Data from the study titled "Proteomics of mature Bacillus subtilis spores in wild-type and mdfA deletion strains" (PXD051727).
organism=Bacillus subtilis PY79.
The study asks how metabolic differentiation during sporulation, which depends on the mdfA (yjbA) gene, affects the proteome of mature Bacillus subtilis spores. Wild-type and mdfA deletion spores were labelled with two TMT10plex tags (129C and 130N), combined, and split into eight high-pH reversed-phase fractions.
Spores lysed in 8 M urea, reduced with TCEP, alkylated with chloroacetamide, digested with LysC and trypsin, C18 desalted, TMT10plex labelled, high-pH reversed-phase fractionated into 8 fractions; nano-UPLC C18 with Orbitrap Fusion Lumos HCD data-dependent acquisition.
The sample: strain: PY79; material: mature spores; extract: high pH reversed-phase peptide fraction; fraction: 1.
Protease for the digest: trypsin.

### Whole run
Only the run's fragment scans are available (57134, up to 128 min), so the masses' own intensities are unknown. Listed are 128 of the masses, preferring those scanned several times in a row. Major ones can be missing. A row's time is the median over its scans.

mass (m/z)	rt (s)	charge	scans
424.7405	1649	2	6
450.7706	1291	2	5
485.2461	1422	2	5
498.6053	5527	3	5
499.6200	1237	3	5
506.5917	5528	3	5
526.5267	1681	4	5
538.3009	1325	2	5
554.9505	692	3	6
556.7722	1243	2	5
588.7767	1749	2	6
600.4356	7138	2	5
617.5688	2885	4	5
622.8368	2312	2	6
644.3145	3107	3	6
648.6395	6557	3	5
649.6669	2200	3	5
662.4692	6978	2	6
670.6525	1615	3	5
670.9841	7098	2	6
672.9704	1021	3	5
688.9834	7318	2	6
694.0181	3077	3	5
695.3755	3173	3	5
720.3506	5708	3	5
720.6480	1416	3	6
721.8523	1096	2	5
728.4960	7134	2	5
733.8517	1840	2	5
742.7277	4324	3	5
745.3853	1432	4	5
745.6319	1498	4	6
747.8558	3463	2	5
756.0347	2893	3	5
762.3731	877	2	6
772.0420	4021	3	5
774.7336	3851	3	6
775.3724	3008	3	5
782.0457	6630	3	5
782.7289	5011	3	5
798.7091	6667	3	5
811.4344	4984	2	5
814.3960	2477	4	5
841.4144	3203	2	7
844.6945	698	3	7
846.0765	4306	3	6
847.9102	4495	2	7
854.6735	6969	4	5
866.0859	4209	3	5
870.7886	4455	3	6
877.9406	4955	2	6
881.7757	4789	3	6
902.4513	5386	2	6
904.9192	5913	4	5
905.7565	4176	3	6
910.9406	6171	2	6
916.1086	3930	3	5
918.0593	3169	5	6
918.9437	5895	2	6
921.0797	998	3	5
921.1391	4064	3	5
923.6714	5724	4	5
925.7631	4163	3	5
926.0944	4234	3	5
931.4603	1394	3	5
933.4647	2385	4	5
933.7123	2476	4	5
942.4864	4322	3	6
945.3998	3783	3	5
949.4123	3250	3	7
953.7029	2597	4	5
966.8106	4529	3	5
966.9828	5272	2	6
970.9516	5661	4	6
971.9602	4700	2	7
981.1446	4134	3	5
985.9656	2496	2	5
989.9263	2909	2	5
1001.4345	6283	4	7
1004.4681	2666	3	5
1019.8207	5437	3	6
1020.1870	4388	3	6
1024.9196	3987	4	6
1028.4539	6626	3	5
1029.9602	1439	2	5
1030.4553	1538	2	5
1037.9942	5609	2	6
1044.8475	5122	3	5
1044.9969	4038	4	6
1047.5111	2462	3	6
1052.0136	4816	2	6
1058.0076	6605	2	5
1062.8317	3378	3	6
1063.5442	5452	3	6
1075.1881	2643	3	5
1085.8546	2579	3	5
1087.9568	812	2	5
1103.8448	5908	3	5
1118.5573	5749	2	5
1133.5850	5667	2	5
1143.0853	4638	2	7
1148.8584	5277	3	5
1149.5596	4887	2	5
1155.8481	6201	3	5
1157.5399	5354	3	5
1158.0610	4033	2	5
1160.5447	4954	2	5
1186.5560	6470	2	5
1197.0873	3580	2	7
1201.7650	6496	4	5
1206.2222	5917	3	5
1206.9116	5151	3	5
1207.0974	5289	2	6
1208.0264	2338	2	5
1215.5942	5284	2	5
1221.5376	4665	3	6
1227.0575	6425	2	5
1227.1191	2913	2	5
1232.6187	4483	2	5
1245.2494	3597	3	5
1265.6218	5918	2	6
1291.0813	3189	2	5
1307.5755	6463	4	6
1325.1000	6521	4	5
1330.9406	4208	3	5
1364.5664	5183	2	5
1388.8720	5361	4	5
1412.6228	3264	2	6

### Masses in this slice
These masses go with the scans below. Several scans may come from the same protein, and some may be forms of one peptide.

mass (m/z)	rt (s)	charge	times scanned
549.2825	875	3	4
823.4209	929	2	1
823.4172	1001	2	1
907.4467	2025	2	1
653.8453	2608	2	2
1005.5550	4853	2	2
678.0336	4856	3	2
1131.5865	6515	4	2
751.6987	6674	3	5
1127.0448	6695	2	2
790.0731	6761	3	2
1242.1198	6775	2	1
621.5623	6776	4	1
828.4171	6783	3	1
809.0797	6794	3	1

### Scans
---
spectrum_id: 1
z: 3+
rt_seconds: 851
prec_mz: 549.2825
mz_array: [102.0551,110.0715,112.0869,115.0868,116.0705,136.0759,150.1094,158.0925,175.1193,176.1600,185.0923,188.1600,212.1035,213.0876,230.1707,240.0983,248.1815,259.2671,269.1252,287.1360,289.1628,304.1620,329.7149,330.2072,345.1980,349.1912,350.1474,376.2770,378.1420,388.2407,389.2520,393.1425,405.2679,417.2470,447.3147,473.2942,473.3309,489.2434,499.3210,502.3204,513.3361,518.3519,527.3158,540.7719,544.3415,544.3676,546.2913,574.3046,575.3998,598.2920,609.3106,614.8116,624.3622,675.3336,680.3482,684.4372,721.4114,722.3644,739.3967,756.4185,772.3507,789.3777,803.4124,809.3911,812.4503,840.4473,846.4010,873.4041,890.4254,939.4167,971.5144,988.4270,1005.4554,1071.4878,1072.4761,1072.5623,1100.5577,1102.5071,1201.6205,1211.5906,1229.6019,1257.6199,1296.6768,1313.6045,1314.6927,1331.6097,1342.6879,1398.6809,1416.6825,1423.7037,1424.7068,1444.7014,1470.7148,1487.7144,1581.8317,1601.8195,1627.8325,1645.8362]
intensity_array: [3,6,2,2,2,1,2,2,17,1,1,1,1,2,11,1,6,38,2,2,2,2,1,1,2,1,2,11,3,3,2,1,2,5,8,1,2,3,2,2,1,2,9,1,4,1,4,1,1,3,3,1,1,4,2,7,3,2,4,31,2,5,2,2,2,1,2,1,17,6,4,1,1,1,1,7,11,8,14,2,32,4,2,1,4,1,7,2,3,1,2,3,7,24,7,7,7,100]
What each peak is: y_1+ +R (175.1193) | y_2+ +E (304.1620) | y_3+ +I (417.2470) | y_4+ +E (546.2913) | y_5+ +E (675.3336) | y_6+ +N (789.3777) | y_7+ +T (890.4254) | y_8+ +D (1005.4554) | y_9+ +P (1102.5071) | b_2+ +[+229.1629]-GT (388.2407) | b_3+ +R (544.3415) | b_5+ +PD (756.4185) | b_7+ +TN (971.5144) | b_8+ +E (1100.5577) | b_9+ +E (1229.6019) | b_10+ +I (1342.6879) | y_1-NH3+ (158.0925) | y_2-NH3+ (287.1360) | y_6-NH3+ (772.3507) | y_7-NH3+ (873.4041) | y_8-NH3+ (988.4270) | b_3-NH3+ (527.3158) | b_5-NH3+ (739.3967) | b_6-NH3+ (840.4473) | b_9-H2O+ (1211.5906) | a_8+ (1072.5623) | a_10+ (1314.6927) | prec+ (1645.8362) | imm. E (102.0551) | imm. R-NH3 (112.0869) | intact tag (230.1707)
Possible peptides:
* [+229.1629]-GTRPDTNEEIER (confidence 0.99)

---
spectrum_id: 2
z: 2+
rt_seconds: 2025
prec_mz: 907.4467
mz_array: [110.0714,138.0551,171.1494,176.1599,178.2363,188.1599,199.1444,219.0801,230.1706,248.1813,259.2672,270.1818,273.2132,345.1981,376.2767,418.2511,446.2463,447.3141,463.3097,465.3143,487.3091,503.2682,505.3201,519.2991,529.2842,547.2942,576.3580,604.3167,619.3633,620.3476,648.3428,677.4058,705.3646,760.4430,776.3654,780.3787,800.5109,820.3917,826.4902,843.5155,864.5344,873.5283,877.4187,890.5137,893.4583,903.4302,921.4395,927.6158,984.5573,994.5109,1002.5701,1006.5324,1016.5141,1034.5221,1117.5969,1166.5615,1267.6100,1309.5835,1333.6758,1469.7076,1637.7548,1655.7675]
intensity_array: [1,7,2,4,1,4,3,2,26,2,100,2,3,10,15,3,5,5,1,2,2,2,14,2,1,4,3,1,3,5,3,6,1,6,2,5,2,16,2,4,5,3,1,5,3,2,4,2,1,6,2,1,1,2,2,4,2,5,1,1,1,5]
What each peak is: y_1+ +K[+229.1629] (376.2767) | y_2+ +E (505.3201) | y_3+ +D (620.3476) | y_4+ +C[+57.0215] (780.3787) | y_5+ +L (893.4583) | y_6+ +T (994.5109) | y_8+ +GD (1166.5615) | y_9+ +T (1267.6100) | y_11+ +TT (1469.7076) | b_1+ +[+229.1629]-D (345.1981) | b_2+ +T (446.2463) | b_3+ +T (547.2942) | b_4+ +T (648.3428) | b_5+ +G (705.3646) | b_6+ +D (820.3917) | b_7+ +T (921.4395) | b_8+ +L (1034.5221) | b_10+ +C[+57.0215]D (1309.5835) | y_2-H2O+ (487.3091) | b_3-H2O+ (529.2842) | b_7-H2O+ (903.4302) | b_8-H2O+ (1016.5141) | a_2+ (418.2511) | a_3+ (519.2991) | a_8+ (1006.5324) | intact tag (230.1706)
Possible peptides:
* [+229.1629]-DTTTGDTLC[+57.0215]DEK[+229.1629] (confidence 0.99)

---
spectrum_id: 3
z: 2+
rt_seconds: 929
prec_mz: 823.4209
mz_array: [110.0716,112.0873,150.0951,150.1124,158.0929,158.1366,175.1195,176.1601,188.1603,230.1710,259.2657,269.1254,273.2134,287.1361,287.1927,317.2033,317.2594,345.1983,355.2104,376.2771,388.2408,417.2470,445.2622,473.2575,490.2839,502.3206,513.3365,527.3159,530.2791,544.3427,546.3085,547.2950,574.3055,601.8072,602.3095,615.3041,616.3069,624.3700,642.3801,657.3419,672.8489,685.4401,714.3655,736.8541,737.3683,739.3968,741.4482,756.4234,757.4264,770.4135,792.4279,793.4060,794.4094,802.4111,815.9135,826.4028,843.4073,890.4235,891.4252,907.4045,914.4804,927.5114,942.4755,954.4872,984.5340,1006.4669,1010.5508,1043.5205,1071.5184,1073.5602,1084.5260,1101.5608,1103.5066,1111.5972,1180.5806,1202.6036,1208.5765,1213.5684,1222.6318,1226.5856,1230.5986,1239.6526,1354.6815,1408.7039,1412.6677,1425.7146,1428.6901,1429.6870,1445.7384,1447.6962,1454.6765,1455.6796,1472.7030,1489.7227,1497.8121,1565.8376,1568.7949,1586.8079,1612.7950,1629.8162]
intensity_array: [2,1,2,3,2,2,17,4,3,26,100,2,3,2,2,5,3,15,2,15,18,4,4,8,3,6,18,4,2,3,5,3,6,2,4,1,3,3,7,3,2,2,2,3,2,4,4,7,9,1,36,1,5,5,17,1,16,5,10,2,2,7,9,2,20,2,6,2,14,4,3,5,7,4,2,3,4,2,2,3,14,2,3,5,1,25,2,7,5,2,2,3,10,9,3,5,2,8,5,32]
Same neutral mass as scan 1, at another charge. Shared peaks include scan 1's b_2+, b_3+, b_5+, y_1+, y_3+ and y_7+.
What each peak is: y_1+ +R (175.1195) | y_3+ +IE (417.2470) | y_7+ (890.4235) | b_1+ +[+229.1629]-G (287.1927) | b_2+ +T (388.2408) | b_3+ +R (544.3427) | b_5+ +PD (756.4234) | b_9++ (615.3041) | y_1-NH3+ (158.0929) | y_2-NH3+ (287.1361) | b_3-NH3+ (527.3159) | b_4-NH3+ (624.3700) | b_5-NH3+ (739.3968) | b_7-NH3+ (954.4872) | imm. R-NH3 (112.0873) | intact tag (230.1710)
Possible peptides:
* [+229.1629]-GTRPDTNEEIER (confidence 0.90)

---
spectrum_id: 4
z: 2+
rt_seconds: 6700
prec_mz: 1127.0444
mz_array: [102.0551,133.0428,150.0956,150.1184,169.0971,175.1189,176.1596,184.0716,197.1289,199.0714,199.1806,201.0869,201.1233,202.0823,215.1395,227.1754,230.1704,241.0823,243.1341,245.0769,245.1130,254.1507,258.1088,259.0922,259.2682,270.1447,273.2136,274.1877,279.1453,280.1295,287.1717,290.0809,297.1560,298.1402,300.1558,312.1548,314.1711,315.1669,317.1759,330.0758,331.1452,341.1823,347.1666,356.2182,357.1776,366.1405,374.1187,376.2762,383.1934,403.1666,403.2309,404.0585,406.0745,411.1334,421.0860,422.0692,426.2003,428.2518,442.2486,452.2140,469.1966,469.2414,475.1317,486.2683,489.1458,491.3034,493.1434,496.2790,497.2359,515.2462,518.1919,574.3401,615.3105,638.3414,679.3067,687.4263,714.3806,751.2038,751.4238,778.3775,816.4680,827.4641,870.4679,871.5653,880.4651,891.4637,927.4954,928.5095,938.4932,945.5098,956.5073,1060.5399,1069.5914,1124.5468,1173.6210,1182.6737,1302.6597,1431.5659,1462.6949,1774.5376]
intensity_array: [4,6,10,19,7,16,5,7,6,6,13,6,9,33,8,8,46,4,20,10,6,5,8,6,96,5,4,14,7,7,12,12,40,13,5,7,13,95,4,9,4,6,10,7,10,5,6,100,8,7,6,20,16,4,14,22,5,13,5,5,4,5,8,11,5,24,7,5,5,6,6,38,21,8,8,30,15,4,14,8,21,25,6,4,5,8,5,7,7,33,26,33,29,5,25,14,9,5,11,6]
What each peak is: y_1+ +K[+229.1629] (376.2762) | y_2+ +D (491.3034) | y_3+ +M[+15.9949] (638.3414) | y_4+ +L (751.4238) | y_5+ +E (880.4651) | y_7+ +DE (1124.5468) | b_2+ +NS (202.0823) | b_3+ +L (315.1669) | b_4+ +I (428.2518) | y_3-CH4SO+ (574.3401) | y_4-CH4SO+ (687.4263) | y_5-CH4SO+ (816.4680) | y_6-CH4SO+ (945.5098) | y_7-CH4SO+ (1060.5399) | y_8-CH4SO+ (1173.6210) | y_9-CH4SO+ (1302.6597) | y_10-CH4SO+ (1462.6949) | b_2-H2O+ (184.0716) | b_3-H2O+ (297.1560) | b_3-NH3+ (298.1402) | a_3+ (287.1717) | int. EAV (300.1558) | int. IEA (314.1711) | int. AVC[+57.0215] (331.1452) | int. LIE (356.2182) | int. DEE (374.1187) | int. C[+57.0215]EL (403.1666) | int. C[+57.0215]ELD (518.1919) | imm. E (102.0551) | imm. C(cam) (133.0428) | intact tag (230.1704)
Possible peptides:
* NSLIEAVC[+57.0215]ELDEELM[+15.9949]DK[+229.1629] (confidence 0.99)

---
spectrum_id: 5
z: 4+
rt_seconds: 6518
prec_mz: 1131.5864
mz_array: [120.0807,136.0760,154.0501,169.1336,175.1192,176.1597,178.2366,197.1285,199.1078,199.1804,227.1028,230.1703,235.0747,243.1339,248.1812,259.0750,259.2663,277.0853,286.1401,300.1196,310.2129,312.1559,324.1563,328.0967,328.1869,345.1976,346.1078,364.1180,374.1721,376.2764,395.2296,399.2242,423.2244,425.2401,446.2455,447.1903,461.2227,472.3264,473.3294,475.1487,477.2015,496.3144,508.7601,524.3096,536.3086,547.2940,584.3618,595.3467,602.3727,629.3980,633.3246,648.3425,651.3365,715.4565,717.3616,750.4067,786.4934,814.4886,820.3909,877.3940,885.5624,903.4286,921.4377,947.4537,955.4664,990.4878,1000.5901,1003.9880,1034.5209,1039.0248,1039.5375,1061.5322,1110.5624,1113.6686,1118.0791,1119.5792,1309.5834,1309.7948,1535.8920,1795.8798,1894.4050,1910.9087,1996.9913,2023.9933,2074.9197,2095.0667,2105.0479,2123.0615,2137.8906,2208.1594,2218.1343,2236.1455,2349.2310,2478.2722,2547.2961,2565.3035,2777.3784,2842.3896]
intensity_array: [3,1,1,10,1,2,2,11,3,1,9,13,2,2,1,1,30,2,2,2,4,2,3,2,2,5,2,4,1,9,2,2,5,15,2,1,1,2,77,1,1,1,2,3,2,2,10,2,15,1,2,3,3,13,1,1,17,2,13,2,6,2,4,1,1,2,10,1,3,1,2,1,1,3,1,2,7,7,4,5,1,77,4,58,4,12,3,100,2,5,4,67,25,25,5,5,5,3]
Relative to scan 2, the neutral mass is about 2709.44 Da heavier. Shared peaks include scan 2's b_2+, b_3+, b_4+, b_6+, b_7+, b_8+, b_10+ and y_1+.
What each peak is: y_1+ +K[+229.1629] (376.2764) | y_2+ +P (473.3294) | y_3+ +E (602.3727) | y_4+ +I (715.4565) | y_5+ +A (786.4934) | y_6+ +V (885.5624) | y_7+ +D (1000.5901) | y_8+ +I (1113.6686) | y_10+ +PV (1309.7948) | y_12+ +PE (1535.8920) | b_1+ +[+229.1629]-D (345.1976) | b_2+ +T (446.2455) | b_3+ +T (547.2940) | b_4+ +T (648.3425) | b_6+ +GD (820.3909) | b_7+ +T (921.4377) | b_8+ +L (1034.5209) | b_10+ +C[+57.0215]D (1309.5834) | b_12+ +EK[+229.1629] (1795.8798) | b_13+ +D (1910.9087) | b_14+ +L (2023.9933) | b_15+ +V (2123.0615) | b_16+ +I (2236.1455) | b_17+ +L (2349.2310) | b_18+ +E (2478.2722) | b_19+ +S (2565.3035) | y_3-H2O+ (584.3618) | b_7-H2O+ (903.4286) | b_13-NH3++ (947.4537) | b_14-NH3++ (1003.9880) | b_15-H2O+ (2105.0479) | b_16-H2O+ (2218.1343) | b_19-H2O+ (2547.2961) | b_21-CH4SO+ (2777.3784) | a_15+ (2095.0667) | a_16+ (2208.1594) | int. PV-CO (169.1336) | int. PV (197.1285) | int. PE-CO (199.1078) | int. PE (227.1028) | int. SM[+15.9949] (235.0747) | int. LE (243.1339) | int. M[+15.9949]E-H2O (259.0750) | int. M[+15.9949]E (277.0853) | int. DVA (286.1401) | int. PVI (310.2129) | int. PEP (324.1563) | int. DLV (328.1869) | int. ESM[+15.9949]-H2O (346.1078) | int. ESM[+15.9949] (364.1180) | int. EFP (374.1721) | int. IDVA (399.2242) | int. PEPV (423.2244) | int. PVID (425.2401) | int. LESM[+15.9949] (477.2015) | int. PVIDV (524.3096) | int. PEPVI (536.3086) | int. PVIDVA (595.3467) | int. PEPVID (651.3365) | int. DEK[+229.1629]D (717.3616) | imm. F (120.0807) | intact tag (230.1703)
Possible peptides:
* [+229.1629]-DTTTGDTLC[+57.0215]DEK[+229.1629]DLVILESM[+15.9949]EFPEPVIDVAIEPK[+229.1629] (confidence 0.99)

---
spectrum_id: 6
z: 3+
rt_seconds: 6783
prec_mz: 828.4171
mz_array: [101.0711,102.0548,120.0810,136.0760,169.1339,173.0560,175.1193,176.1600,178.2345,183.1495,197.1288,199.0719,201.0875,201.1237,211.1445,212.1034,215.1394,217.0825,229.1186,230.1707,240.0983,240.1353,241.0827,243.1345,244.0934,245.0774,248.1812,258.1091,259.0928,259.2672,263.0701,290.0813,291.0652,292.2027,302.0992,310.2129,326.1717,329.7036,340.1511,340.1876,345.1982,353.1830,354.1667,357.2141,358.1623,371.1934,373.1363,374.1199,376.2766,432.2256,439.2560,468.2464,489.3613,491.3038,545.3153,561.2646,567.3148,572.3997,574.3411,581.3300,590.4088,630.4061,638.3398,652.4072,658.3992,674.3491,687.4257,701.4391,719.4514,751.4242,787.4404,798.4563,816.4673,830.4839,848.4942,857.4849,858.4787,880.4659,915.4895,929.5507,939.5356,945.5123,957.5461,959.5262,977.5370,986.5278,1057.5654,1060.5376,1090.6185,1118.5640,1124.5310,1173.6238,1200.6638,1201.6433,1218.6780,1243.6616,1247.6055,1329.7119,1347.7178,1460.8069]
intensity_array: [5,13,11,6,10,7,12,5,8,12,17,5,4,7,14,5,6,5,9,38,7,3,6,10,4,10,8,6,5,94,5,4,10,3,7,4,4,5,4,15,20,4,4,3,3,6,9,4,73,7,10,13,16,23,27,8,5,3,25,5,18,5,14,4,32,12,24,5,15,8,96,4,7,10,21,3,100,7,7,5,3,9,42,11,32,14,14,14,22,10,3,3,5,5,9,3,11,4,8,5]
Against scan 4, the neutral mass is about 230.16 Da heavier. The peaks in common include scan 4's y_1+, y_2+, y_3+, y_4+, y_5+ and y_7+. Moved by the same mass: scan 4's b_3+ to 545.3153, b_4+ to 658.3992.
What each peak is: y_1+ +K[+229.1629] (376.2766) | y_2+ +D (491.3038) | y_3+ +M[+15.9949] (638.3398) | y_4+ +L (751.4242) | y_5+ +E (880.4659) | y_7+ +DE (1124.5310) | b_1+ +[+229.1629]-N[+0.9840] (345.1982) | b_2+ +S (432.2256) | b_3+ +L (545.3153) | b_4+ +I (658.3992) | b_5+ +E (787.4404) | b_6+ +A (858.4787) | b_7+ +V (957.5461) | y_3-CH4SO+ (574.3411) | y_4-CH4SO+ (687.4257) | y_5-CH4SO+ (816.4673) | y_6-CH4SO+ (945.5123) | y_7-CH4SO+ (1060.5376) | y_8-CH4SO+ (1173.6238) | b_7-H2O+ (939.5356) | a_4+ (630.4061) | a_6+ (830.4839) | a_7+ (929.5507) | int. ELD-H2O (340.1511) | int. ELD (358.1623) | int. DEE (374.1199) | imm. E (102.0548) | intact tag (230.1707)
Possible peptides:
* [+229.1629]-N[+0.9840]SLIEAVC[+57.0215]ELDEELM[+15.9949]DK[+229.1629] (confidence 0.99)

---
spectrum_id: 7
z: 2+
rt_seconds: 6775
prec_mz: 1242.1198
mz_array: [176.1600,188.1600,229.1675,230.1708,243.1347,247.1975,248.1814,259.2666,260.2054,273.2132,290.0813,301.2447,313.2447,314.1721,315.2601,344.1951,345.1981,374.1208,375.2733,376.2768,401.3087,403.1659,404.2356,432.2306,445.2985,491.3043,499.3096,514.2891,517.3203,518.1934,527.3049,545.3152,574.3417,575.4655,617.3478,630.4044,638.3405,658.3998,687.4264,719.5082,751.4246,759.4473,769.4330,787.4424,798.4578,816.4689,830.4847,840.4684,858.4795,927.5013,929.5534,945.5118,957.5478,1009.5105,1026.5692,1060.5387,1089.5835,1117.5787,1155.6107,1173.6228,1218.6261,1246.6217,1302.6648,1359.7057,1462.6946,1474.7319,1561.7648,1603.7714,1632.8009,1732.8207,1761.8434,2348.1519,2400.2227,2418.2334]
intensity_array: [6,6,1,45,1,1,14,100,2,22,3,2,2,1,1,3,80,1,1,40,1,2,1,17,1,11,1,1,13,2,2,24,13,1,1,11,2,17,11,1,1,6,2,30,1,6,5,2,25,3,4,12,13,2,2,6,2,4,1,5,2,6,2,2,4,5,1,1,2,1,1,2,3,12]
Same neutral mass as scan 6, in a different charge state and at about the same time. Shared peaks include scan 6's b_4+, b_5+, b_6+, b_7+, y_1+, y_2+, y_3+ and y_4+.
What each peak is: y_1+ +K[+229.1629] (376.2768) | y_2+ +D (491.3043) | y_3+ +M[+15.9949] (638.3405) | y_4+ +L (751.4246) | y_6+ +EE (1009.5105) | b_1+ +[+229.1629]-N[+0.9840] (345.1981) | b_2+ +S (432.2306) | b_3+ +L (545.3152) | b_4+ +I (658.3998) | b_5+ +E (787.4424) | b_6+ +A (858.4795) | b_7+ +V (957.5478) | b_8+ +C[+57.0215] (1117.5787) | b_9+ +E (1246.6217) | b_10+ +L (1359.7057) | b_11+ +D (1474.7319) | b_12+ +E (1603.7714) | b_13+ +E (1732.8207) | y_3-CH4SO+ (574.3417) | y_4-CH4SO+ (687.4264) | y_5-CH4SO+ (816.4689) | y_6-CH4SO+ (945.5118) | y_7-CH4SO+ (1060.5387) | y_8-CH4SO+ (1173.6228) | y_9-CH4SO+ (1302.6648) | y_10-CH4SO+ (1462.6946) | y_11-CH4SO+ (1561.7648) | y_12-CH4SO+ (1632.8009) | y_13-CH4SO+ (1761.8434) | b_3-H2O+ (527.3049) | b_5-H2O+ (769.4330) | b_6-H2O+ (840.4684) | a_2+ (404.2356) | a_3+ (517.3203) | a_4+ (630.4044) | a_5+ (759.4473) | a_6+ (830.4847) | a_7+ (929.5534) | a_8+ (1089.5835) | a_9+ (1218.6261) | int. IE (243.1347) | int. C[+57.0215]E (290.0813) | int. IEA (314.1721) | int. DEE (374.1208) | int. C[+57.0215]EL (403.1659) | int. C[+57.0215]ELD (518.1934) | intact tag (230.1708)
Possible peptides:
* [+229.1629]-N[+0.9840]SLIEAVC[+57.0215]ELDEELM[+15.9949]DK[+229.1629] (confidence 0.99)

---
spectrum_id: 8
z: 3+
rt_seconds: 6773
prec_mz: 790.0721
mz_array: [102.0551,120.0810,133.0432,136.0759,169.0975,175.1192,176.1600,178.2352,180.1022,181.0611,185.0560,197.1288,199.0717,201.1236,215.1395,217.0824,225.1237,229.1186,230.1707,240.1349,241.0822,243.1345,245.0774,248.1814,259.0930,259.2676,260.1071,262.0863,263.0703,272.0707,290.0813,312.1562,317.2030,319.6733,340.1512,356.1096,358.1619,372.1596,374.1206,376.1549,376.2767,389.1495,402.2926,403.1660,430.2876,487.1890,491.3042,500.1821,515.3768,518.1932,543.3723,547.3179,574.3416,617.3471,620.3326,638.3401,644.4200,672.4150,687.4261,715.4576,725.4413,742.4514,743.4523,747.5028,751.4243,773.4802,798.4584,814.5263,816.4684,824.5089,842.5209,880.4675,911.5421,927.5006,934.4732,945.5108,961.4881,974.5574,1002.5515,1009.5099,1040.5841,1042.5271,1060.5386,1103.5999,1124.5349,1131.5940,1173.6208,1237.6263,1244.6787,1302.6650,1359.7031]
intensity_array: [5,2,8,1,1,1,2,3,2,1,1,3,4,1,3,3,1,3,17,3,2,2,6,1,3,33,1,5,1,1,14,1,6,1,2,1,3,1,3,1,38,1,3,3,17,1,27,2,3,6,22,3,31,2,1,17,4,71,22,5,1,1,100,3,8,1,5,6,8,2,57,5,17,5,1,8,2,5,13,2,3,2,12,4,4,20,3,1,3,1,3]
Against scan 4, the neutral mass is about 115.12 Da heavier. The peaks in common include scan 4's y_1+, y_2+, y_3+, y_4+, y_5+ and y_7+. Shifted by that mass: that scan's b_2+ to 317.2030 (b_1+ here), b_3+ to 430.2876 (b_2+ here), b_4+ to 543.3723 (b_3+ here).
What each peak is: y_1+ +K[+229.1629] (376.2767) | y_2+ +D (491.3042) | y_3+ +M[+15.9949] (638.3401) | y_3++ (319.6733) | y_4+ +L (751.4243) | y_5+ +E (880.4675) | y_6+ +E (1009.5099) | y_7+ +D (1124.5349) | y_8+ +L (1237.6263) | b_1+ +[+229.1629]-S (317.2030) | b_2+ +L (430.2876) | b_3+ +I (543.3723) | b_4+ +E (672.4150) | b_5+ +A (743.4523) | b_6+ +V (842.5209) | b_7+ +C[+57.0215] (1002.5515) | b_8+ +E (1131.5940) | b_9+ +L (1244.6787) | b_10+ +D (1359.7031) | y_3-CH4SO+ (574.3416) | y_3-H2O+ (620.3326) | y_4-CH4SO+ (687.4261) | y_5-CH4SO+ (816.4684) | y_6-CH4SO+ (945.5108) | y_7-CH4SO+ (1060.5386) | y_8-CH4SO+ (1173.6208) | y_9-CH4SO+ (1302.6650) | b_5-H2O+ (725.4413) | b_6-H2O+ (824.5089) | a_2+ (402.2926) | a_3+ (515.3768) | a_4+ (644.4200) | a_5+ (715.4576) | a_6+ (814.5263) | a_7+ (974.5574) | a_8+ (1103.5999) | int. LD-CO (201.1236) | int. IE-CO (215.1395) | int. DE-CO (217.0824) | int. IE-H2O (225.1237) | int. LD (229.1186) | int. EE-H2O (241.0822) | int. IE (243.1345) | int. DE (245.0774) | int. EE (259.0930) | int. VC[+57.0215] (260.1071) | int. C[+57.0215]E-CO (262.0863) | int. M[+15.9949]D (263.0703) | int. C[+57.0215]E-H2O (272.0707) | int. C[+57.0215]E (290.0813) | int. ELD-H2O (340.1512) | int. DEE-H2O (356.1096) | int. ELD (358.1619) | int. DEE (374.1206) | int. LM[+15.9949]D (376.1549) | int. VC[+57.0215]E (389.1495) | int. C[+57.0215]EL (403.1660) | int. C[+57.0215]ELD (518.1932) | imm. E (102.0551) | imm. C(cam) (133.0432) | intact tag (230.1707)
Possible peptides:
* [+229.1629]-SLIEAVC[+57.0215]ELDEELM[+15.9949]DK[+229.1629] (confidence 0.99)

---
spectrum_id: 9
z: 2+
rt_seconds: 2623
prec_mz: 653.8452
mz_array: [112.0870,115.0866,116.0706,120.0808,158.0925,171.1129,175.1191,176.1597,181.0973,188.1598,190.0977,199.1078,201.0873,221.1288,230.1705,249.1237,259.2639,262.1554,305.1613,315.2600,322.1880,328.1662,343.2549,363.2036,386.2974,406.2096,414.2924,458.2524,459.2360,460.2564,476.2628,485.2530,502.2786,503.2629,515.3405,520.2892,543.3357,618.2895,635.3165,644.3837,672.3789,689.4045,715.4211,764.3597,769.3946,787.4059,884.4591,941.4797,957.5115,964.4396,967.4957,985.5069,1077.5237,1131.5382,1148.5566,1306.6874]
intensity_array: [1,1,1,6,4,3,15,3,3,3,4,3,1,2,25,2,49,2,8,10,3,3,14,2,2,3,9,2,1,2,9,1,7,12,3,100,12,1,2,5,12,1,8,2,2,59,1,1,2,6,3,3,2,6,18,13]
What each peak is: y_1+ +R (175.1191) | y_2+ +F (322.1880) | y_4+ +PT (520.2892) | y_5+ +D (635.3165) | y_6+ +E (764.3597) | y_8+ +AE (964.4396) | b_1+ +[+229.1629]-L (343.2549) | b_2+ +A (414.2924) | b_3+ +E (543.3357) | b_4+ +E (672.3789) | b_5+ +D (787.4059) | b_6+ +P (884.4591) | b_7+ +T (985.5069) | y_1-NH3+ (158.0925) | y_2-NH3+ (305.1613) | y_3-NH3+ (406.2096) | y_4-H2O+ (502.2786) | y_4-NH3+ (503.2629) | y_5-NH3+ (618.2895) | b_5-H2O+ (769.3946) | b_7-H2O+ (967.4957) | a_1+ (315.2600) | a_2+ (386.2974) | a_3+ (515.3405) | a_4+ (644.3837) | a_7+ (957.5115) | prec+ (1306.6874) | int. PT-CO (171.1129) | int. PT-H2O (181.0973) | int. PT (199.1078) | int. AE (201.0873) | int. TF-CO (221.1288) | int. TF (249.1237) | imm. R-NH3 (112.0870) | imm. F (120.0808) | intact tag (230.1705)
Possible peptides:
* [+229.1629]-LAEEDPTFR (confidence 0.99)

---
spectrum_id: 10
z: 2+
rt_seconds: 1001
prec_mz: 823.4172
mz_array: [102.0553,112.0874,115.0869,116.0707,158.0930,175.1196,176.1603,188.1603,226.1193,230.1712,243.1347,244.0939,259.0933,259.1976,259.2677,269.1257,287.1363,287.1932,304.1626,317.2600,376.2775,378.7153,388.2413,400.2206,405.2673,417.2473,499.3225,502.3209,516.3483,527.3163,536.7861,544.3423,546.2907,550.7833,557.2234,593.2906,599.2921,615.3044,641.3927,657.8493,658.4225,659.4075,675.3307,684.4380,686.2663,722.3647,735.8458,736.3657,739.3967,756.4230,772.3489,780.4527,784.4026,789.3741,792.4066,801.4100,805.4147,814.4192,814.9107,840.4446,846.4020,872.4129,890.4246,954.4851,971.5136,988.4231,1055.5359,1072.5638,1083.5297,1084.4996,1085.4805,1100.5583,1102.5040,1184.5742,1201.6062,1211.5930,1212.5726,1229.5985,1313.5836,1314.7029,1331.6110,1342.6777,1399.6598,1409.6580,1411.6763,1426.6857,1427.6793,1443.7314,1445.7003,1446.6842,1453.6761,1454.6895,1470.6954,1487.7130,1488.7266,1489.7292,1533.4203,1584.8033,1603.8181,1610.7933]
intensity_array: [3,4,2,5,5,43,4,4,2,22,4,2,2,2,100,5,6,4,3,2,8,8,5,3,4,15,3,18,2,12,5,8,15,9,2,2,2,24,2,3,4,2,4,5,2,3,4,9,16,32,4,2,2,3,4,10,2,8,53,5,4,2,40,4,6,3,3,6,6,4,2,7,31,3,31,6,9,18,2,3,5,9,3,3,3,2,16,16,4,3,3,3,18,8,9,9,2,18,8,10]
The same neutral mass as scan 1, at another charge, but 3 min later. Shared peaks include that scan's y_1+, y_2+, y_3+, y_4+, y_5+, y_6+, y_7+ and y_9+.
What each peak is: y_1+ +R (175.1196) | y_2+ +E (304.1626) | y_3+ +I (417.2473) | y_4+ +E (546.2907) | y_5+ +E (675.3307) | y_6+ +N (789.3741) | y_7+ +T (890.4246) | y_9+ +PD (1102.5040) | b_1+ +[+229.1629]-G (287.1932) | b_2+ +T (388.2413) | b_3+ +R (544.3423) | b_4+ +P (641.3927) | b_5+ +D (756.4230) | b_7+ +TN (971.5136) | b_8+ +E (1100.5583) | b_8++ (550.7833) | b_9+ +E (1229.5985) | b_9++ (615.3044) | b_10+ +I (1342.6777) | b_11++ +E (736.3657) | y_1-NH3+ (158.0930) | y_2-NH3+ (287.1363) | y_3-NH3+ (400.2206) | y_6-NH3+ (772.3489) | y_7-H2O+ (872.4129) | y_8-NH3+ (988.4231) | y_9-H2O+ (1084.4996) | y_9-NH3+ (1085.4805) | b_3-NH3+ (527.3163) | b_5-NH3+ (739.3967) | b_6-NH3+ (840.4446) | b_7-NH3+ (954.4851) | b_8-NH3+ (1083.5297) | b_9-H2O+ (1211.5930) | b_9-NH3+ (1212.5726) | b_11-NH3+ (1454.6895) | a_1+ (259.1976) | a_3+ (516.3483) | a_8+ (1072.5638) | a_9+ (1201.6062) | prec-H2O++ (814.4192) | prec-NH3++ (814.9107) | int. EI (243.1347) | int. NE (244.0939) | int. EE (259.0933) | int. PDTNE (557.2234) | int. PDTNEE (686.2663) | imm. E (102.0553) | imm. R-NH3 (112.0874) | intact tag (230.1712)
Possible peptides:
* [+229.1629]-GTRPDTNEEIER (confidence 0.99)

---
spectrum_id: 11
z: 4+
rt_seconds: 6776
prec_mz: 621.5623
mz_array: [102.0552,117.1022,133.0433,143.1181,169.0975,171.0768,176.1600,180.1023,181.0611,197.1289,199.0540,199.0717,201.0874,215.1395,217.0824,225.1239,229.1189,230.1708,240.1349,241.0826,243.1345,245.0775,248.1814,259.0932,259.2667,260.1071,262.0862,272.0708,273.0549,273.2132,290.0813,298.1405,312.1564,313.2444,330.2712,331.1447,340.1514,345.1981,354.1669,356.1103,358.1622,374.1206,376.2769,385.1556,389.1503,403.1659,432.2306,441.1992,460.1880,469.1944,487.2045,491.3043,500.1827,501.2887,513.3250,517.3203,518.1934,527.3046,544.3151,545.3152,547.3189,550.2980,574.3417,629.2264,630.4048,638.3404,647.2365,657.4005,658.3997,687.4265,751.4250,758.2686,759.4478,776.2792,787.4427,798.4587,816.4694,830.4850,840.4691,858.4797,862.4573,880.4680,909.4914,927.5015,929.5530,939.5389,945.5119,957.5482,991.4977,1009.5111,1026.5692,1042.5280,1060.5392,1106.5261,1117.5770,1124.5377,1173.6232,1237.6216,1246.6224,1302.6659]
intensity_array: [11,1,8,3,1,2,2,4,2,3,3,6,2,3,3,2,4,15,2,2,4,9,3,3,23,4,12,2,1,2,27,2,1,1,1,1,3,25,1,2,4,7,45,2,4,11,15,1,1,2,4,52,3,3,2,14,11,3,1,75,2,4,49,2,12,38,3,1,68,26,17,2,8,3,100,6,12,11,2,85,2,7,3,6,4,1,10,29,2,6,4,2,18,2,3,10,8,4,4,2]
Same neutral mass as scan 7, in a different charge state and at about the same time. The peaks in common include that scan's b_7+, b_8+, b_9+, y_1+, y_2+, y_3+, y_4+ and y_6+.
What each peak is: y_1+ +K[+229.1629] (376.2769) | y_2+ +D (491.3043) | y_3+ +M[+15.9949] (638.3404) | y_4+ +L (751.4250) | y_5+ +E (880.4680) | y_6+ +E (1009.5111) | y_7+ +D (1124.5377) | y_8+ +L (1237.6216) | b_1+ +[+229.1629]-N[+0.9840] (345.1981) | b_2+ +S (432.2306) | b_3+ +L (545.3152) | b_4+ +I (658.3997) | b_5+ +E (787.4427) | b_6+ +A (858.4797) | b_7+ +V (957.5482) | b_8+ +C[+57.0215] (1117.5770) | b_9+ +E (1246.6224) | y_3-CH4SO+ (574.3417) | y_4-CH4SO+ (687.4265) | y_5-CH4SO+ (816.4694) | y_5-H2O+ (862.4573) | y_6-CH4SO+ (945.5119) | y_6-H2O+ (991.4977) | y_7-CH4SO+ (1060.5392) | y_7-H2O+ (1106.5261) | y_8-CH4SO+ (1173.6232) | y_9-CH4SO+ (1302.6659) | b_3-H2O+ (527.3046) | b_6-H2O+ (840.4691) | b_7-H2O+ (939.5389) | a_3+ (517.3203) | a_4+ (630.4048) | a_5+ (759.4478) | a_6+ (830.4850) | a_7+ (929.5530) | int. EA (201.0874) | int. IE-CO (215.1395) | int. DE-CO (217.0824) | int. IE-H2O (225.1239) | int. LD (229.1189) | int. EE-H2O (241.0826) | int. IE (243.1345) | int. DE (245.0775) | int. EE (259.0932) | int. VC[+57.0215] (260.1071) | int. C[+57.0215]E-CO (262.0862) | int. C[+57.0215]E-H2O (272.0708) | int. C[+57.0215]E (290.0813) | int. AVC[+57.0215] (331.1447) | int. ELD-H2O (340.1514) | int. DEE-H2O (356.1103) | int. ELD (358.1622) | int. DEE (374.1206) | int. C[+57.0215]EL-H2O (385.1556) | int. VC[+57.0215]E (389.1503) | int. C[+57.0215]EL (403.1659) | int. EAVC[+57.0215] (460.1880) | int. ELDE (487.2045) | int. C[+57.0215]ELD (518.1934) | imm. E (102.0552) | imm. C(cam) (133.0433) | intact tag (230.1708)
Possible peptides:
* [+229.1629]-N[+0.9840]SLIEAVC[+57.0215]ELDEELM[+15.9949]DK[+229.1629] (confidence 0.99)

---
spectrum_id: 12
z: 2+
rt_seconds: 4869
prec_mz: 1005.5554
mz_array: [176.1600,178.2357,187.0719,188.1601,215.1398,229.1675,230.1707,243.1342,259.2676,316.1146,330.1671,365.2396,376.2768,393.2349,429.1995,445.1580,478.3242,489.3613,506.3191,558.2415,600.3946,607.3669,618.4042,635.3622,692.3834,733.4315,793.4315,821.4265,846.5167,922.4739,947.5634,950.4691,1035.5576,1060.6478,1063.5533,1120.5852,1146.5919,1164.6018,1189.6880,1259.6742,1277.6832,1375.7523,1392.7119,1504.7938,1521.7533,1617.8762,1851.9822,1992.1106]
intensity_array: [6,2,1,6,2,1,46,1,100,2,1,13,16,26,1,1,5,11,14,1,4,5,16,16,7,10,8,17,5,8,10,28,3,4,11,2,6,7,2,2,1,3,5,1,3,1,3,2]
What each peak is: y_1+ +K[+229.1629] (376.2768) | y_2+ +L (489.3613) | y_3+ +E (618.4042) | y_4+ +D (733.4315) | y_5+ +I (846.5167) | y_6+ +T (947.5634) | y_7+ +I (1060.6478) | y_8+ +E (1189.6880) | y_10+ +GE (1375.7523) | y_11+ +E (1504.7938) | y_12+ +L (1617.8762) | b_1+ +[+229.1629]-Y (393.2349) | b_2+ +L (506.3191) | b_3+ +E (635.3622) | b_4+ +G (692.3834) | b_5+ +E (821.4265) | b_6+ +E (950.4691) | b_7+ +I (1063.5533) | b_8+ +T (1164.6018) | b_9+ +I (1277.6832) | b_10+ +D (1392.7119) | b_11+ +E (1521.7533) | y_3-H2O+ (600.3946) | b_8-H2O+ (1146.5919) | b_9-H2O+ (1259.6742) | a_1+ (365.2396) | a_2+ (478.3242) | a_3+ (607.3669) | a_5+ (793.4315) | a_6+ (922.4739) | a_7+ (1035.5576) | int. EG (187.0719) | int. IT (215.1398) | int. LE (243.1342) | int. EGE (316.1146) | int. TID (330.1671) | int. LEGE (429.1995) | int. EGEE (445.1580) | intact tag (230.1707)
Possible peptides:
* [+229.1629]-YLEGEEITIDELK[+229.1629] (confidence 0.99)

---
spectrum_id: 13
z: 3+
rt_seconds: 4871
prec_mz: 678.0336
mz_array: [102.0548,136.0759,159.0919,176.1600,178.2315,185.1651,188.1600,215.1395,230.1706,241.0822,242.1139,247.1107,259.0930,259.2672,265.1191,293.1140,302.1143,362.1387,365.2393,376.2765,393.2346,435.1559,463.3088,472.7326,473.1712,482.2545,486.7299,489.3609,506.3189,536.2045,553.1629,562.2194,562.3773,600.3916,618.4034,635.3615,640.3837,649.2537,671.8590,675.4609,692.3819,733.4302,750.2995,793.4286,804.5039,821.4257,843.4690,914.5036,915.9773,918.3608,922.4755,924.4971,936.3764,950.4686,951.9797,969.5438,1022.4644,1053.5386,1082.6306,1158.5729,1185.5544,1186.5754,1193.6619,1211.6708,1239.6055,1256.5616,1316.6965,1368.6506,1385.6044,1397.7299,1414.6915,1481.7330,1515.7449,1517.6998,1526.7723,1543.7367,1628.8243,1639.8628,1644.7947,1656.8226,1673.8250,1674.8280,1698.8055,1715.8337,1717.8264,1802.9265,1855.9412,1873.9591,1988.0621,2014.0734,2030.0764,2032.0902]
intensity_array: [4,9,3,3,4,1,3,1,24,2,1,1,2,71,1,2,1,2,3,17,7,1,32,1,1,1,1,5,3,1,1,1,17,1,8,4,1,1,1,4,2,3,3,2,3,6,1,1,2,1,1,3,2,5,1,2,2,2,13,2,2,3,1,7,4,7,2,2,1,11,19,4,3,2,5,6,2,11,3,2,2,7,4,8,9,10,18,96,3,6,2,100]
What each peak is: none made
Possible peptides: unknown

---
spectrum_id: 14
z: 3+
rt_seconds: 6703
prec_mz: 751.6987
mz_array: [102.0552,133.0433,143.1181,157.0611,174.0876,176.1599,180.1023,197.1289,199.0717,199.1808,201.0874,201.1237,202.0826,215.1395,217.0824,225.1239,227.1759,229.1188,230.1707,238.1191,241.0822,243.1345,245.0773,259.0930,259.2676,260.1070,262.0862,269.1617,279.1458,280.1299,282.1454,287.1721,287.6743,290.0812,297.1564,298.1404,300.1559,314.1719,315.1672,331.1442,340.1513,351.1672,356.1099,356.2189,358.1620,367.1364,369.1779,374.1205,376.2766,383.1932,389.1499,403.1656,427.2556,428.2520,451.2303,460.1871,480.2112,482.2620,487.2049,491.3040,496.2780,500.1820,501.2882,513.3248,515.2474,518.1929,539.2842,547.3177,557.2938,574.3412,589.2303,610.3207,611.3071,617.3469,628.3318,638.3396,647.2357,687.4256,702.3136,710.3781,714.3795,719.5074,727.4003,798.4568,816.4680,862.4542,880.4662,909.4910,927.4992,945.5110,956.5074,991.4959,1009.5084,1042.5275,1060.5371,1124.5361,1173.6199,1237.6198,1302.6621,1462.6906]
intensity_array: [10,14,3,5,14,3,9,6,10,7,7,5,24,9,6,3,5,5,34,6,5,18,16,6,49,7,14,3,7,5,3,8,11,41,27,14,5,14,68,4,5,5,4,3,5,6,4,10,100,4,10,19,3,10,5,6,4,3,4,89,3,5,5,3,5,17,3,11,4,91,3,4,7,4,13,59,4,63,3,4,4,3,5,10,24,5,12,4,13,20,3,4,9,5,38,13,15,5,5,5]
Same neutral mass as scan 4, at another charge and at about the same time. Recurring here: scan 4's b_2+, b_3+, b_4+, y_1+, y_2+, y_3+, y_5+ and y_7+.
What each peak is: y_1+ +K[+229.1629] (376.2766) | y_2+ +D (491.3040) | y_3+ +M[+15.9949] (638.3396) | y_5+ +EL (880.4662) | y_6+ +E (1009.5084) | y_7+ +D (1124.5361) | y_8+ +L (1237.6198) | b_2+ +NS (202.0826) | b_3+ +L (315.1672) | b_4+ +I (428.2520) | b_5+ +E (557.2938) | b_6+ +A (628.3318) | b_7+ +V (727.4003) | y_3-CH4SO+ (574.3412) | y_4-CH4SO+ (687.4256) | y_5-CH4SO+ (816.4680) | y_5-H2O+ (862.4542) | y_6-CH4SO+ (945.5110) | y_6-H2O+ (991.4959) | y_7-CH4SO+ (1060.5371) | y_8-CH4SO+ (1173.6199) | y_9-CH4SO+ (1302.6621) | y_10-CH4SO+ (1462.6906) | b_3-H2O+ (297.1564) | b_3-NH3+ (298.1404) | b_5-H2O+ (539.2842) | b_6-H2O+ (610.3207) | b_6-NH3+ (611.3071) | b_7-NH3+ (710.3781) | a_2+ (174.0876) | a_3+ (287.1721) | int. EAV-H2O (282.1454) | int. EAV (300.1559) | int. IEA (314.1719) | int. AVC[+57.0215] (331.1442) | int. ELD-H2O (340.1513) | int. DEE-H2O (356.1099) | int. LIE (356.2189) | int. ELD (358.1620) | int. DEE (374.1205) | int. VC[+57.0215]E (389.1499) | int. C[+57.0215]EL (403.1656) | int. LIEA (427.2556) | int. EAVC[+57.0215] (460.1871) | int. ELDE (487.2049) | int. C[+57.0215]ELD (518.1929) | imm. E (102.0552) | imm. C(cam) (133.0433) | intact tag (230.1707)
Possible peptides:
* NSLIEAVC[+57.0215]ELDEELM[+15.9949]DK[+229.1629] (confidence 0.99)

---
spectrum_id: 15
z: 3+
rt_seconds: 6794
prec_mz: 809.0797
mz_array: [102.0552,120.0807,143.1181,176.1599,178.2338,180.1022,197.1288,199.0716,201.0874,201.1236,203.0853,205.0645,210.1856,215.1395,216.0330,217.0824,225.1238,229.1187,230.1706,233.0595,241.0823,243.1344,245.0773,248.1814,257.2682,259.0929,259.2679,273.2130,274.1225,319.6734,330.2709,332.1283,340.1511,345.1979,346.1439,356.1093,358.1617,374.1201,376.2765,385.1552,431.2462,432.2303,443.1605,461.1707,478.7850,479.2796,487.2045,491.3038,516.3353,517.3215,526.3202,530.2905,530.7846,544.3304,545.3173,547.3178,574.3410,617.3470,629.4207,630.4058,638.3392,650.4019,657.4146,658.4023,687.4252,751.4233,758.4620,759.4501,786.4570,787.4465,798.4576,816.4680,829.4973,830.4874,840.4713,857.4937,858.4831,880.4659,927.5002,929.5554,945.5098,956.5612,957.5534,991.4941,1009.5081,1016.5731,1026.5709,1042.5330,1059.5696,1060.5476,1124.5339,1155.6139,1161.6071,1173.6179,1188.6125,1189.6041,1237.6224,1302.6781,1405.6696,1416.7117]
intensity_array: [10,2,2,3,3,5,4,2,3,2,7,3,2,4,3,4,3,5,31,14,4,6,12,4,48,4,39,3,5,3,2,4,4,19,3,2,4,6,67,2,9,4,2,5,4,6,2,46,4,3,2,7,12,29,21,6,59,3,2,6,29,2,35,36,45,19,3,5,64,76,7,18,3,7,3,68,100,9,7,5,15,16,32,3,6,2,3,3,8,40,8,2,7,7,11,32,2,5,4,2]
Relative to scan 14, this peptide measures about 172.14 Da heavier. Shared peaks include scan 14's y_1+, y_2+, y_3+, y_5+, y_6+, y_7+ and y_8+.
What each peak is: y_1+ +K[+229.1629] (376.2765) | y_2+ +D (491.3038) | y_3+ +M[+15.9949] (638.3392) | y_3++ (319.6734) | y_4+ +L (751.4233) | y_5+ +E (880.4659) | y_6+ +E (1009.5081) | y_7+ +D (1124.5339) | y_8+ +L (1237.6224) | b_2+ +[+229.1629]-NS (431.2462) | b_3+ +L (544.3304) | b_4+ +I (657.4146) | b_5+ +E (786.4570) | b_6+ +A (857.4937) | b_7+ +V (956.5612) | b_8+ +C (1059.5696) | b_9+ +E (1188.6125) | y_3-CH4SO+ (574.3410) | y_4-CH4SO+ (687.4252) | y_5-CH4SO+ (816.4680) | y_6-CH4SO+ (945.5098) | y_6-H2O+ (991.4941) | y_8-CH4SO+ (1173.6179) | y_10-CH4SO+ (1405.6696) | b_3-H2O+ (526.3202) | b_6-NH3+ (840.4713) | a_3+ (516.3353) | a_4+ (629.4207) | a_5+ (758.4620) | a_6+ (829.4973) | int. AVC (274.1225) | int. VCE (332.1283) | int. ELD-H2O (340.1511) | int. CEL (346.1439) | int. DEE-H2O (356.1093) | int. ELD (358.1617) | int. DEE (374.1201) | int. CELD (461.1707) | int. ELDE (487.2045) | imm. E (102.0552) | intact tag (230.1706)
Possible peptides:
* [+229.1629]-NSLIEAVCELDEELM[+15.9949]DK[+229.1629] (confidence 0.99)

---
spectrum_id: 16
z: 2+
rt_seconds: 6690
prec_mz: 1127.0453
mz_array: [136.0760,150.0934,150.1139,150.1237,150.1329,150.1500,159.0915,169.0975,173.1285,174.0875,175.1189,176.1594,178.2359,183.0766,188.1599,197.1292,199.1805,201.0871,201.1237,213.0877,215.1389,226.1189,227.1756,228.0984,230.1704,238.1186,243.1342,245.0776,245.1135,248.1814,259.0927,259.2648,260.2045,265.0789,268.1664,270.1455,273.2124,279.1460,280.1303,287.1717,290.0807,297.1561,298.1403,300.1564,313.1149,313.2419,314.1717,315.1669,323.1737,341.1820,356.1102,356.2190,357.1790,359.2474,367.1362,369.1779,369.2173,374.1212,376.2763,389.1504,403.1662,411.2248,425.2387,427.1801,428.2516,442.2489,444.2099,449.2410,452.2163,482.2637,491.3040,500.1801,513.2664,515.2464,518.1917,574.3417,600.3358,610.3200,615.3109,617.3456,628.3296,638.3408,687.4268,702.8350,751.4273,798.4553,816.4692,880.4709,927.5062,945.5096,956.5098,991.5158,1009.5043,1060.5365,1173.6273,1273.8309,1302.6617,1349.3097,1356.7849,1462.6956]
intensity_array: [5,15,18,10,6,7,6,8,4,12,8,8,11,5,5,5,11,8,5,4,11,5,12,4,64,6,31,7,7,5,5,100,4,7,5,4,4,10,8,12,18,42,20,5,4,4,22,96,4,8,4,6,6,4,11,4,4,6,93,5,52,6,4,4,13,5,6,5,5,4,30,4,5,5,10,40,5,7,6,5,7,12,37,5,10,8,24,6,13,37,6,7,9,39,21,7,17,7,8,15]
The same neutral mass as scan 14, in a different charge state and at about the same time. The peaks in common include that scan's b_3+, b_4+, b_6+, y_1+, y_2+, y_3+, y_5+ and y_6+.
What each peak is: y_1+ +K[+229.1629] (376.2763) | y_2+ +D (491.3040) | y_3+ +M[+15.9949] (638.3408) | y_4+ +L (751.4273) | y_5+ +E (880.4709) | y_6+ +E (1009.5043) | b_3+ +NSL (315.1669) | b_4+ +I (428.2516) | b_6+ +EA (628.3296) | y_1-NH3+ (359.2474) | y_3-CH4SO+ (574.3417) | y_4-CH4SO+ (687.4268) | y_5-CH4SO+ (816.4692) | y_6-CH4SO+ (945.5096) | y_7-CH4SO+ (1060.5365) | y_8-CH4SO+ (1173.6273) | y_9-CH4SO+ (1302.6617) | y_10-CH4SO+ (1462.6956) | b_3-H2O+ (297.1561) | b_3-NH3+ (298.1403) | b_4-NH3+ (411.2248) | b_6-H2O+ (610.3200) | a_2+ (174.0875) | a_3+ (287.1717) | a_6+ (600.3358) | int. EAV (300.1564) | int. IEA (314.1717) | int. DEE-H2O (356.1102) | int. LIE (356.2190) | int. DEE (374.1212) | int. VC[+57.0215]E (389.1504) | int. C[+57.0215]EL (403.1662) | int. C[+57.0215]ELD (518.1917) | intact tag (230.1704)
Possible peptides:
* NSLIEAVC[+57.0215]ELDEELM[+15.9949]DK[+229.1629] (confidence 0.99)

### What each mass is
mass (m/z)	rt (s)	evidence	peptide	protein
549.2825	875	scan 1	[+229.1629]-GTRPDTNEEIER	fusA
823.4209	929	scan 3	[+229.1629]-GTRPDTNEEIER	fusA
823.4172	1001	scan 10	[+229.1629]-GTRPDTNEEIER	fusA
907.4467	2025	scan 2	[+229.1629]-DTTTGDTLC[+57.0215]DEK[+229.1629]	fusA
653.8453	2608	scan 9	[+229.1629]-LAEEDPTFR	fusA
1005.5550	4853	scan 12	[+229.1629]-YLEGEEITIDELK[+229.1629]	fusA
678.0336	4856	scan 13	not assigned	-
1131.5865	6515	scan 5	[+229.1629]-DTTTGDTLC[+57.0215]DEK[+229.1629]DLVILESM[+15.9949]EFPEPVIDVAIEPK[+229.1629]	fusA
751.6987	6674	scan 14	NSLIEAVC[+57.0215]ELDEELM[+15.9949]DK[+229.1629]	fusA
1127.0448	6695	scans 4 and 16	NSLIEAVC[+57.0215]ELDEELM[+15.9949]DK[+229.1629]	fusA
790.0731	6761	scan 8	[+229.1629]-SLIEAVC[+57.0215]ELDEELM[+15.9949]DK[+229.1629]	fusA
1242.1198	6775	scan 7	[+229.1629]-N[+0.9840]SLIEAVC[+57.0215]ELDEELM[+15.9949]DK[+229.1629]	fusA
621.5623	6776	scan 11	[+229.1629]-N[+0.9840]SLIEAVC[+57.0215]ELDEELM[+15.9949]DK[+229.1629]	fusA
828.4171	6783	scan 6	[+229.1629]-N[+0.9840]SLIEAVC[+57.0215]ELDEELM[+15.9949]DK[+229.1629]	fusA
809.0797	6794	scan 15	[+229.1629]-NSLIEAVCELDEELM[+15.9949]DK[+229.1629]	fusA

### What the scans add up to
- Scans 1, 2, 3, 4, 5, 6, 7, 8, 9, 10, 11, 12, 14, 15 and 16: 7 peptides of Elongation factor G (fusA, P80868). These scans cover residues 212-241, 289-300, 381-414 and 429-437 of its 692 residues.